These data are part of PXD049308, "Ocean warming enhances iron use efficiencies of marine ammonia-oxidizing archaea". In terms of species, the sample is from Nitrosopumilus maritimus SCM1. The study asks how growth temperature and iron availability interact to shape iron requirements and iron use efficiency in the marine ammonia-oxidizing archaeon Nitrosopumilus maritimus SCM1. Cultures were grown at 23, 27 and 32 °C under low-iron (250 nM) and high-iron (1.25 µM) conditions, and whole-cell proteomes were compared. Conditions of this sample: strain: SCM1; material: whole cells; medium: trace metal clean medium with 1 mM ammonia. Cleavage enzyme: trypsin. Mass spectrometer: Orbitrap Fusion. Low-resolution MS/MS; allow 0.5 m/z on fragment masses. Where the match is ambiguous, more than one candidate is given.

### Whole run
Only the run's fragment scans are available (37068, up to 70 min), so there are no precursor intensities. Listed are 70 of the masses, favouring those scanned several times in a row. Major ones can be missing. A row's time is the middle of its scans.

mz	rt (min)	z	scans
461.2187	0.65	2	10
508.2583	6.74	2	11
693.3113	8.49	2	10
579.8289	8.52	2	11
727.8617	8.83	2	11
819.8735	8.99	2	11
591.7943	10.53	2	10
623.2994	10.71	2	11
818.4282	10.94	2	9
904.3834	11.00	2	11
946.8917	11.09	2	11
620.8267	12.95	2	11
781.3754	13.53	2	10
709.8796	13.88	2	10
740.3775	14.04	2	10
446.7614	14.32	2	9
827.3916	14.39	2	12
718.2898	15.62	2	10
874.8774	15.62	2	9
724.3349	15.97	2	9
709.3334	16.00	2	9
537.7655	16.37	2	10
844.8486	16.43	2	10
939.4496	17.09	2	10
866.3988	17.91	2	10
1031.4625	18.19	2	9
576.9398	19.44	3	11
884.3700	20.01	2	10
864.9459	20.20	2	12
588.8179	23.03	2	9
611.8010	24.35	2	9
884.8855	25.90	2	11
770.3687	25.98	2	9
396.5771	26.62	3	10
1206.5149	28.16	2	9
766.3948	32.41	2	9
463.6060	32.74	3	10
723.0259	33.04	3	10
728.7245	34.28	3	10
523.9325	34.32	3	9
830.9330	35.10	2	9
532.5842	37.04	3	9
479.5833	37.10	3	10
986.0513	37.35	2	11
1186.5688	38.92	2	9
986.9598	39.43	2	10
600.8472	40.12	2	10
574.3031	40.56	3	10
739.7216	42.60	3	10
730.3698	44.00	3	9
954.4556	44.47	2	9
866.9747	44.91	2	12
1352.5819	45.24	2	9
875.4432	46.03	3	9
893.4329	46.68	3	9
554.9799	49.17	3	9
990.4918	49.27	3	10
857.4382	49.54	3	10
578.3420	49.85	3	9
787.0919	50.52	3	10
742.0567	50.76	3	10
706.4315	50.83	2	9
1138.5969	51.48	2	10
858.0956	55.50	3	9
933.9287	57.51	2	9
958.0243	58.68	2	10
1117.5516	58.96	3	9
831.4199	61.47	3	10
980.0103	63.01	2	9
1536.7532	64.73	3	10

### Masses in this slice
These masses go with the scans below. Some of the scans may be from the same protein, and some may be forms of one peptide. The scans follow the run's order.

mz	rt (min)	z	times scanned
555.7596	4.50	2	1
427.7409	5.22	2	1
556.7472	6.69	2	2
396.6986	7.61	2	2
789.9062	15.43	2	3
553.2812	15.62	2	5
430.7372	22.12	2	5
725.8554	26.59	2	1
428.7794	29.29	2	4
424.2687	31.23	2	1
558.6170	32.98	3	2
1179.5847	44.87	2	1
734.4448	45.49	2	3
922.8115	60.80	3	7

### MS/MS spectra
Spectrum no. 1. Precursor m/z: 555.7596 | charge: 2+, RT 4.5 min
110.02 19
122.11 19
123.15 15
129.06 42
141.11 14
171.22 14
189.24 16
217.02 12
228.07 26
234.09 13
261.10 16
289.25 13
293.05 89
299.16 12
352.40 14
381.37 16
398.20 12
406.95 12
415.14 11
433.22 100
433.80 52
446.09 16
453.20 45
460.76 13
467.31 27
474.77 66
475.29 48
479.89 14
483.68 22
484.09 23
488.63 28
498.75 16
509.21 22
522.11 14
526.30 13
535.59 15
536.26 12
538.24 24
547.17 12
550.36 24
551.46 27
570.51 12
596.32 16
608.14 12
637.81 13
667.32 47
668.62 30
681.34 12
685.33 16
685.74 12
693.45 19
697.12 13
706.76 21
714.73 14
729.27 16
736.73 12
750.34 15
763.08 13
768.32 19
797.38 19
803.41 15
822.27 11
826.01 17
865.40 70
Annotated peaks: 129.06 -> y1-H2O, 228.07 -> b3-H2O, 234.09 -> y2, 433.22 -> y8++, 536.26 -> y5, 667.32 -> y6, 750.34 -> y7-H2O, 768.32 -> y7, 865.40 -> y8
Hits:
* GSTPTMNSTSK (99%)
Protein: Small ribosomal subunit protein uS5 (Nmar_0399, A9A596)

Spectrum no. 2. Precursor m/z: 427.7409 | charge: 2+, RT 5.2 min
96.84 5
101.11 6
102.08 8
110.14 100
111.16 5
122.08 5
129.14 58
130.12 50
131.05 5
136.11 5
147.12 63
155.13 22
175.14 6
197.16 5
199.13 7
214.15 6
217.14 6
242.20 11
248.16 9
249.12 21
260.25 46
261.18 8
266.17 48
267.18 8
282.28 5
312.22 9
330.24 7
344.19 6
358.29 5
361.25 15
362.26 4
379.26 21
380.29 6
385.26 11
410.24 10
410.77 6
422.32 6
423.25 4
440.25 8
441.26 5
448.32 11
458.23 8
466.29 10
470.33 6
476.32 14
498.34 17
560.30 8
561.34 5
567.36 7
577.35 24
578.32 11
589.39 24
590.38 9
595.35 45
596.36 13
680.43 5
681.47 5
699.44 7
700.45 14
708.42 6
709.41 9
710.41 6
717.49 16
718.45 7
Annotated peaks: 129.14 -> y1-H2O, 147.12 -> y1, 242.20 -> y2-H2O, 248.16 -> b2-H2O, 249.12 -> b2-NH3, 260.25 -> y2, 266.17 -> b2, 361.25 -> b3-H2O, 379.26 -> b3, 380.29 -> b3 iso1, 448.32 -> b4-H2O, 466.29 -> b4, 476.32 -> y4, 567.36 -> a5, 577.35 -> b5-H2O, 589.39 -> y5, 590.38 -> y5 iso1, 595.35 -> b5, 596.36 -> b5 iso1, 680.43 -> a6, 699.44 -> y6-H2O, 700.45 -> y6-NH3, 708.42 -> b6, 717.49 -> y6, 718.45 -> y6 iso1
Hits:
* HQISEIK (99%)
Protein: histidine kinase (Nmar_1207, A9A5U8)

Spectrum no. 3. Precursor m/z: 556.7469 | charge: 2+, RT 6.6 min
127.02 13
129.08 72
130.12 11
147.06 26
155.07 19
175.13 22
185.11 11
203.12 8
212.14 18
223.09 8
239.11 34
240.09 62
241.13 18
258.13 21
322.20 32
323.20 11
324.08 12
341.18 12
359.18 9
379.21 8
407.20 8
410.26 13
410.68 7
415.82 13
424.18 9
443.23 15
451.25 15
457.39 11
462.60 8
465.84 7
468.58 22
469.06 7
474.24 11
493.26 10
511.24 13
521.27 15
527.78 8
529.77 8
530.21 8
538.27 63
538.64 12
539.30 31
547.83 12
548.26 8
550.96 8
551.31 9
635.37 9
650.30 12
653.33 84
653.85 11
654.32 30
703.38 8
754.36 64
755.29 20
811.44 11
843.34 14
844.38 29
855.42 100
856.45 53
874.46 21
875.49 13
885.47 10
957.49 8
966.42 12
Annotated peaks: 175.13 -> y1, 240.09 -> b2-H2O, 258.13 -> b2, 322.20 -> y2, 341.18 -> b3-H2O, 359.18 -> b3, 443.23 -> b4-NH3, 451.25 -> y3, 521.27 -> y4-NH3, 538.27 -> y4, 547.83 -> precursor-H2O++, 653.33 -> y5, 754.36 -> y6, 755.29 -> y6 iso1, 855.42 -> y7, 856.45 -> y7 iso1, 966.42 -> y8-NH3
Hits:
* EQTTDSEFR (99%)
Protein: histidine kinase (Nmar_1207, A9A5U8)

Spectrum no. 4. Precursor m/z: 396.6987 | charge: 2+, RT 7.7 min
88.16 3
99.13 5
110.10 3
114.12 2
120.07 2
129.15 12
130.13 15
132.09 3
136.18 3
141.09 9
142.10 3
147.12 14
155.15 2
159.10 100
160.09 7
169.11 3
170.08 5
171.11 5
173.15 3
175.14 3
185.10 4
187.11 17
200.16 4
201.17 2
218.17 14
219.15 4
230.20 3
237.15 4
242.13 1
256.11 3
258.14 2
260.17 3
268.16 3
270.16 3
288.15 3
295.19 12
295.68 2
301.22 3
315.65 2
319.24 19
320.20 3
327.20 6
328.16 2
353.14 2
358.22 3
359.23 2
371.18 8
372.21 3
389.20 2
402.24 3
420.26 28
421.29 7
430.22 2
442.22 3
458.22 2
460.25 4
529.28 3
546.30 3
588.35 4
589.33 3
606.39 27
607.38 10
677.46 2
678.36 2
Annotated peaks: 88.16 -> a1, 129.15 -> y1-H2O, 130.13 -> y1-NH3, 147.12 -> y1, 169.11 -> b2-H2O, 187.11 -> b2, 200.16 -> y2-H2O, 218.17 -> y2, 301.22 -> y3-H2O, 319.24 -> y3, 402.24 -> y4-H2O, 420.26 -> y4, 421.29 -> y4 iso1, 588.35 -> y5-H2O, 606.39 -> y5, 607.38 -> y5 iso1
Hits:
* DAWTTAK (99%)
Protein: Small ribosomal subunit protein uS5 (Nmar_0399, A9A596)

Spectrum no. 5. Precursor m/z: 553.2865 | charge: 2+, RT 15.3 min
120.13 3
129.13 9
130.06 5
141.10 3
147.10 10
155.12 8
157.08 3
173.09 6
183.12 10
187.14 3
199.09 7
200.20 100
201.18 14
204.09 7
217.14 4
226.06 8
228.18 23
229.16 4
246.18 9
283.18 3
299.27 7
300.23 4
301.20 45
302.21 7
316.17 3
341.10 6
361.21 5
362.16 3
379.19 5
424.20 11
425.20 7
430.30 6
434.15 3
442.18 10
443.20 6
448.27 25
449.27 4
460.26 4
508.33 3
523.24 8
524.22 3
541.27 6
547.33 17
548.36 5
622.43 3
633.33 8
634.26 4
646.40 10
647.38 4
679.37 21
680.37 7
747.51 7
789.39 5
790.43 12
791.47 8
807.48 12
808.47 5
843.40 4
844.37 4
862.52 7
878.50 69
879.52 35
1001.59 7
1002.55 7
Annotated peaks: 120.13 -> imm F, 129.13 -> y1-H2O, 147.10 -> y1, 200.20 -> a2, 228.18 -> b2, 246.18 -> y2, 299.27 -> b3, 361.21 -> y3, 508.33 -> y4, 622.43 -> y5, 679.37 -> y6, 680.37 -> y6 iso1, 789.39 -> y7-H2O, 790.43 -> y7-NH3, 791.47 -> y7-NH3 iso1, 807.48 -> y7, 808.47 -> y7 iso1, 843.40 -> b8-NH3, 878.50 -> y8, 879.52 -> y8 iso1
Hits:
* NIAQGNFDVK (99%)
Protein: histidine kinase (Nmar_1207, A9A5U8)

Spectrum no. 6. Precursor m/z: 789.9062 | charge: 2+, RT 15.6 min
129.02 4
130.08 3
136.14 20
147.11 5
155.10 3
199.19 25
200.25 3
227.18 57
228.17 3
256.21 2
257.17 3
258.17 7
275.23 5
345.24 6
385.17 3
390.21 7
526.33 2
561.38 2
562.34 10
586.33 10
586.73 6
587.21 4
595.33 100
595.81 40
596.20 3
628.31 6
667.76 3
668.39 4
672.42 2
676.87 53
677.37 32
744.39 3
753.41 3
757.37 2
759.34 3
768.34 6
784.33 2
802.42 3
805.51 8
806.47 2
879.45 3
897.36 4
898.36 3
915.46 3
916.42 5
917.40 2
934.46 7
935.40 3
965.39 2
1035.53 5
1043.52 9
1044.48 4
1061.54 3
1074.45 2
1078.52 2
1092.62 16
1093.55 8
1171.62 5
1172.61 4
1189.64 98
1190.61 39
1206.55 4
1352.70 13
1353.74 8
Annotated peaks: 136.14 -> imm Y, 147.11 -> y1, 199.19 -> a2, 227.18 -> b2, 257.17 -> y2-H2O, 258.17 -> y2-NH3, 275.23 -> y2, 390.21 -> b3, 526.33 -> b5-H2O, 562.34 -> y5, 586.33 -> y11-H2O++, 595.33 -> y11++, 676.87 -> y12++, 677.37 -> y6, 805.51 -> y7, 806.47 -> y7 iso1, 916.42 -> y8-H2O, 934.46 -> y8, 935.40 -> y8 iso1, 1035.53 -> y9, 1074.45 -> y10-H2O, 1092.62 -> y10, 1093.55 -> y10 iso1, 1171.62 -> y11-H2O, 1189.64 -> y11, 1190.61 -> y11 iso1, 1352.70 -> y12, 1353.74 -> y12 iso1
Hits:
* ILYPGTEQDSSIQK (99%)
Protein: histidine kinase (Nmar_1207, A9A5U8)

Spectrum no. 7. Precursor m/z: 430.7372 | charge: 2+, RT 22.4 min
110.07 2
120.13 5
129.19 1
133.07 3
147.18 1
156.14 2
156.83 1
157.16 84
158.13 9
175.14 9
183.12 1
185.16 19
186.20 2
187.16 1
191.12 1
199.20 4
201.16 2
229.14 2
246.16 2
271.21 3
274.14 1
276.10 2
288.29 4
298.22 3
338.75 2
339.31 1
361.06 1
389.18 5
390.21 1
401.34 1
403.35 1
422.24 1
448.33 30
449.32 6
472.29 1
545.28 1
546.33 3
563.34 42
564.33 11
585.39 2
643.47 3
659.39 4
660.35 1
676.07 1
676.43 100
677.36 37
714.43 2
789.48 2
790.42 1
Annotated peaks: 157.16 -> a2, 175.14 -> y1, 185.16 -> b2, 271.21 -> y2-NH3, 288.29 -> y2, 298.22 -> b3, 448.33 -> y3, 449.32 -> y3 iso1, 546.33 -> y4-NH3, 563.34 -> y4, 564.33 -> y4 iso1, 659.39 -> y5-NH3, 660.35 -> y5-NH3 iso1, 676.43 -> y5, 677.36 -> y5 iso1, 789.48 -> y6, 790.42 -> y6 iso1
Hits:
* AILDC(+57.02)LR (99%)
Protein: Small ribosomal subunit protein uS5 (Nmar_0399, A9A596)

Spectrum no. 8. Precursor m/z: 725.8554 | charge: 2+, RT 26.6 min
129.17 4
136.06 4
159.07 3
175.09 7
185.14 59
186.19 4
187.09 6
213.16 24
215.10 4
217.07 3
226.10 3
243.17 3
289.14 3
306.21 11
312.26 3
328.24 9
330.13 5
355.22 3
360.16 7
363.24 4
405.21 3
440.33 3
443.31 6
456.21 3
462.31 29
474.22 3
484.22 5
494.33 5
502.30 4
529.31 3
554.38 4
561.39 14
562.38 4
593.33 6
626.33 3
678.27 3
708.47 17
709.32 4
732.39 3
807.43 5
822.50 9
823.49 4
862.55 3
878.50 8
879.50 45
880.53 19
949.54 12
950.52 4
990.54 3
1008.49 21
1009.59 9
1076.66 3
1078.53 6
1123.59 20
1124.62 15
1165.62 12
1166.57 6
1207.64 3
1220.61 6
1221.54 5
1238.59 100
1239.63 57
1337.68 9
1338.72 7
Annotated peaks: 175.09 -> y1, 185.14 -> a2, 213.16 -> b2, 289.14 -> y2-NH3, 306.21 -> y2, 328.24 -> b3, 405.21 -> y3, 440.33 -> y8++, 443.31 -> b4, 462.31 -> y4, 554.38 -> b5-H2O, 561.39 -> y5, 708.47 -> y6, 709.32 -> y6 iso1, 822.50 -> y7, 823.49 -> y7 iso1, 879.50 -> y8, 880.53 -> y8 iso1, 990.54 -> y9-H2O, 1008.49 -> y9, 1009.59 -> y9 iso1, 1123.59 -> y10, 1124.62 -> y10 iso1, 1220.61 -> y11-H2O, 1238.59 -> y11, 1239.63 -> y11 iso1, 1337.68 -> y12, 1338.72 -> y12 iso1
Hits:
* IVDDEGNFVGVMR (99%)
Protein: histidine kinase (Nmar_1207, A9A5U8)

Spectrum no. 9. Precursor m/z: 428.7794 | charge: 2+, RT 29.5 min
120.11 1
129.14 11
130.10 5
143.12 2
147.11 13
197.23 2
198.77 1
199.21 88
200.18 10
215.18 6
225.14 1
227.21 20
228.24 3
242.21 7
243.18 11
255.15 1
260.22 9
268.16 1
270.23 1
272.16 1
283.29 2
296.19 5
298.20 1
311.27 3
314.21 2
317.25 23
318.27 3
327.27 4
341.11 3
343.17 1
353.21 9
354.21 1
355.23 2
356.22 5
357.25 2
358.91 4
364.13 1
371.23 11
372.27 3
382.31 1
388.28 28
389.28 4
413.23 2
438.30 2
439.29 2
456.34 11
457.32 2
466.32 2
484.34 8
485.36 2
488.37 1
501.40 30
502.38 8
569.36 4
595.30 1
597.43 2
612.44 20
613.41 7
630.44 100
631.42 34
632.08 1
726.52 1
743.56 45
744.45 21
Annotated peaks: 129.14 -> y1-H2O, 147.11 -> y1, 199.21 -> a2, 227.21 -> b2, 242.21 -> y2-H2O, 243.18 -> y2-NH3, 260.22 -> y2, 317.25 -> y3, 356.22 -> b3, 357.25 -> b3 iso1, 371.23 -> y4-NH3, 388.28 -> y4, 389.28 -> y4 iso1, 484.34 -> y5-NH3, 485.36 -> y5-NH3 iso1, 501.40 -> y5, 502.38 -> y5 iso1, 569.36 -> a6, 612.44 -> y6-H2O, 630.44 -> y6, 631.42 -> y6 iso1, 743.56 -> y7, 744.45 -> y7 iso1
Hits:
* LLELAGLK (99%)
Protein: Small ribosomal subunit protein uS5 (Nmar_0399, A9A596)

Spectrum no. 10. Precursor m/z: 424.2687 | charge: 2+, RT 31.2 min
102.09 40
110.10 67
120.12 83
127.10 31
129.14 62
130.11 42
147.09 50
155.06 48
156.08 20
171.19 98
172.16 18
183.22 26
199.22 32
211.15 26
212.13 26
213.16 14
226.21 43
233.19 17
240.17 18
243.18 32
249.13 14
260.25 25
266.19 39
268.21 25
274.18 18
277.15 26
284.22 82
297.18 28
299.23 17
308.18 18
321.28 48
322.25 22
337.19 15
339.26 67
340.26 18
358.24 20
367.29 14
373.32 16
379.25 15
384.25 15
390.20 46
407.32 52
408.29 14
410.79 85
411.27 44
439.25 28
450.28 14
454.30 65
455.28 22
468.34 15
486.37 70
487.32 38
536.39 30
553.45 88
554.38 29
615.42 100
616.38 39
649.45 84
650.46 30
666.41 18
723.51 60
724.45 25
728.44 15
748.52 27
Annotated peaks: 120.12 -> imm F, 129.14 -> y1-H2O, 147.09 -> y1, 171.19 -> a2, 199.22 -> b2, 260.25 -> y2, 284.22 -> a3, 407.32 -> y3, 408.29 -> y3 iso1, 536.39 -> y4, 649.45 -> y5, 650.46 -> y5 iso1, 748.52 -> y6
Hits:
* VVIEFLK (99%)
Protein: Protein Nmar_0216 (Nmar_0216, A9A2Y4)

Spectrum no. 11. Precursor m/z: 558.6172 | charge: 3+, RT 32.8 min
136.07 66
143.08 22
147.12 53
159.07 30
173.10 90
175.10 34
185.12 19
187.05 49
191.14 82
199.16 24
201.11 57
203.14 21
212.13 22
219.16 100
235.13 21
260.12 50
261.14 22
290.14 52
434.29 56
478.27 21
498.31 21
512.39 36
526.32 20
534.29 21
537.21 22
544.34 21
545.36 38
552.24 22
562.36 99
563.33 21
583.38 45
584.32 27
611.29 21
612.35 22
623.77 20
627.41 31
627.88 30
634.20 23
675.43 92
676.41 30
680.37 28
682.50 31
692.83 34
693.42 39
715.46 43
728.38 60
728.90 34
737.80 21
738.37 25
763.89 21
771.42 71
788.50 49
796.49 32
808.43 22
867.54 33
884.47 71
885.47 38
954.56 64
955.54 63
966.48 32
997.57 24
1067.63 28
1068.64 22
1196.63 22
Annotated peaks: 147.12 -> y1, 191.14 -> a2, 201.11 -> b2-H2O, 219.16 -> b2, 260.12 -> y2, 290.14 -> b3 or y8+++, 434.29 -> y8++, 478.27 -> b5, 512.39 -> y4, 534.29 -> y10++, 537.21 -> b11-H2O++, 583.38 -> y5, 627.41 -> y12++, 682.50 -> y6, 692.83 -> y13++, 728.38 -> y14++, 763.89 -> y15++, 796.49 -> y7, 867.54 -> y8, 954.56 -> y9, 1067.63 -> y10, 1068.64 -> y10 iso1, 1196.63 -> y11
Hits:
* FAAMGELSANVAHDLK (99%)
Protein: histidine kinase (Nmar_1207, A9A5U8)

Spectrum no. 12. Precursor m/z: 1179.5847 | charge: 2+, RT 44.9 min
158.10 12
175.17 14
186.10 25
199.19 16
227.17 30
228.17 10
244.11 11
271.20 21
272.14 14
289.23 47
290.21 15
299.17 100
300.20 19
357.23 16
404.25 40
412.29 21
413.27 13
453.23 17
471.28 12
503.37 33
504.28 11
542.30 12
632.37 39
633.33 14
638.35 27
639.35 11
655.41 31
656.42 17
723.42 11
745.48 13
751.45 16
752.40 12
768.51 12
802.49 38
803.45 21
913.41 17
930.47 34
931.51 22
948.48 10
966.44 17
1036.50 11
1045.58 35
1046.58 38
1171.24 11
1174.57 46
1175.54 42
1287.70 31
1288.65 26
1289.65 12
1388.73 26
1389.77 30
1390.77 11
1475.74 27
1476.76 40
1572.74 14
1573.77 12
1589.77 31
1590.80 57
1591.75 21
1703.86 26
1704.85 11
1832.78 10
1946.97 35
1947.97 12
Annotated peaks: 158.10 -> a2 or y1-NH3, 175.17 -> y1, 186.10 -> b2, 271.20 -> a3 or y2-H2O, 289.23 -> y2, 299.17 -> b3, 404.25 -> y3, 412.29 -> b4, 503.37 -> y4, 504.28 -> y4 iso1, 632.37 -> y5, 633.33 -> y5 iso1, 638.35 -> b6-NH3, 639.35 -> b6-NH3 iso1, 655.41 -> b6, 656.42 -> b6 iso1, 745.48 -> y6, 751.45 -> b7-NH3, 768.51 -> b7, 802.49 -> y7, 803.45 -> y7 iso1, 913.41 -> y8-NH3, 930.47 -> y8, 931.51 -> y8 iso1, 1045.58 -> y9, 1174.57 -> y10, 1175.54 -> y10 iso1, 1287.70 -> y11, 1288.65 -> y11 iso1, 1388.73 -> y12, 1475.74 -> y13, 1572.74 -> y14-NH3, 1573.77 -> y14-NH3 iso1, 1589.77 -> y14
Hits:
* NALINELNSTLEDQGLEVDNR picked at isotope +1 (90%)
Protein: Multifunctional fusion protein (rpo1C, A9A460)

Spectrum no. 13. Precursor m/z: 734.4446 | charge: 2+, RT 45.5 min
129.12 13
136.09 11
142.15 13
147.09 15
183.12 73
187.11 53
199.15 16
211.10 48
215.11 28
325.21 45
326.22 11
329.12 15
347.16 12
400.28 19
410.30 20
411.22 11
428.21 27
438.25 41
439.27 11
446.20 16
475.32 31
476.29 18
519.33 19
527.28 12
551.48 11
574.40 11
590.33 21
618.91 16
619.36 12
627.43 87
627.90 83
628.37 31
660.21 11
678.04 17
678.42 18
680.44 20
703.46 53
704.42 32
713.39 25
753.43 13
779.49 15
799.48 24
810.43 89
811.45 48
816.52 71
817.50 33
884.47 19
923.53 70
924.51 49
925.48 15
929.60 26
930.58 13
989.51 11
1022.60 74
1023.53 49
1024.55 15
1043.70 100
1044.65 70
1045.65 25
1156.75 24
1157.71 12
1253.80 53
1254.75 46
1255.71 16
Annotated peaks: 129.12 -> y1-H2O, 147.09 -> y1, 187.11 -> a2, 215.11 -> b2, 475.32 -> y4, 574.40 -> y5, 627.43 -> y11++, 678.04 -> y12++, 703.46 -> y6, 704.42 -> y6 iso1, 799.48 -> y7-NH3, 816.52 -> y7, 817.50 -> y7 iso1, 929.60 -> y8, 930.58 -> y8 iso1, 1043.70 -> y9, 1044.65 -> y9 iso1, 1156.75 -> y10, 1157.71 -> y10 iso1, 1253.80 -> y11, 1254.75 -> y11 iso1
Hits:
* ITPINLIEVSIQK (99%)
Protein: histidine kinase (Nmar_1207, A9A5U8)

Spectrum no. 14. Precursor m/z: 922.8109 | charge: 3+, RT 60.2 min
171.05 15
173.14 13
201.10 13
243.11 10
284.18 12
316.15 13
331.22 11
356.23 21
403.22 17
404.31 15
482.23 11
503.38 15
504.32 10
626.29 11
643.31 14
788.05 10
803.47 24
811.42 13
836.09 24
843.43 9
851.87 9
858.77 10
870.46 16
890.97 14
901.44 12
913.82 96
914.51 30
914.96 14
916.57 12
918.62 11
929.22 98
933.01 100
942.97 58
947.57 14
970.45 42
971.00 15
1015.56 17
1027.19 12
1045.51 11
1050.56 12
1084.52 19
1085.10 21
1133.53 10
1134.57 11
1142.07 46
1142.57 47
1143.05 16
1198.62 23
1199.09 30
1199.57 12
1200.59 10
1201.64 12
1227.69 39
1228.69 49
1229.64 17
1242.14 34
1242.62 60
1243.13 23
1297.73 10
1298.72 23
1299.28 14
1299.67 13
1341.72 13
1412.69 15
Annotated peaks: 171.05 -> b2, 284.18 -> b3, 316.15 -> y3-NH3, 803.47 -> y7, 870.46 -> y15++, 913.82 -> y16++, 916.57 -> y8, 970.45 -> y17++, 1027.19 -> y18++, 1045.51 -> y9, 1084.52 -> y19++, 1142.07 -> y20++, 1199.09 -> y21++, 1242.14 -> y22++, 1297.73 -> y11, 1298.72 -> y23++, 1412.69 -> y12
Hits:
* VALSLDDILSDLVDDHEILQQTGTR (99%)
Protein: histidine kinase (Nmar_1207, A9A5U8)

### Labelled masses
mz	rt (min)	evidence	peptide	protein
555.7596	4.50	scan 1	GSTPTMNSTSK	Small ribosomal subunit protein uS5 (A9A596)
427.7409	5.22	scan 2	HQISEIK	histidine kinase (A9A5U8)
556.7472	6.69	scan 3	EQTTDSEFR	histidine kinase (A9A5U8)
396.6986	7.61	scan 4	DAWTTAK	Small ribosomal subunit protein uS5 (A9A596)
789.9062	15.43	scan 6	ILYPGTEQDSSIQK	histidine kinase (A9A5U8)
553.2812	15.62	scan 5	NIAQGNFDVK	histidine kinase (A9A5U8)
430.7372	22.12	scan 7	AILDC(+57.02)LR	Small ribosomal subunit protein uS5 (A9A596)
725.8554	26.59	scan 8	IVDDEGNFVGVMR	histidine kinase (A9A5U8)
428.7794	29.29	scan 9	LLELAGLK	Small ribosomal subunit protein uS5 (A9A596)
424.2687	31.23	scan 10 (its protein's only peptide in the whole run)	VVIEFLK	Protein Nmar_0216 (A9A2Y4) (rests on one peptide)
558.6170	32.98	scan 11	FAAMGELSANVAHDLK	histidine kinase (A9A5U8)
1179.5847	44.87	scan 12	NALINELNSTLEDQGLEVDNR picked at isotope +1	rpo1C
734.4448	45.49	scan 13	ITPINLIEVSIQK	histidine kinase (A9A5U8)
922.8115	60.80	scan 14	VALSLDDILSDLVDDHEILQQTGTR	histidine kinase (A9A5U8)

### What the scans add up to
- Scans 1, 4, 7 and 9: 4 peptides of Small ribosomal subunit protein uS5 (Nmar_0399, A9A596). These scans cover residues 200-232 of its 238 residues.
- Scans 2, 3, 5, 6, 8, 11, 13 and 14: 8 peptides of histidine kinase (Nmar_1207, A9A5U8). These scans cover residues 50-58, 148-185, 196-209, 309-318, 322-328, 363-378 and 430-442 of its 577 residues.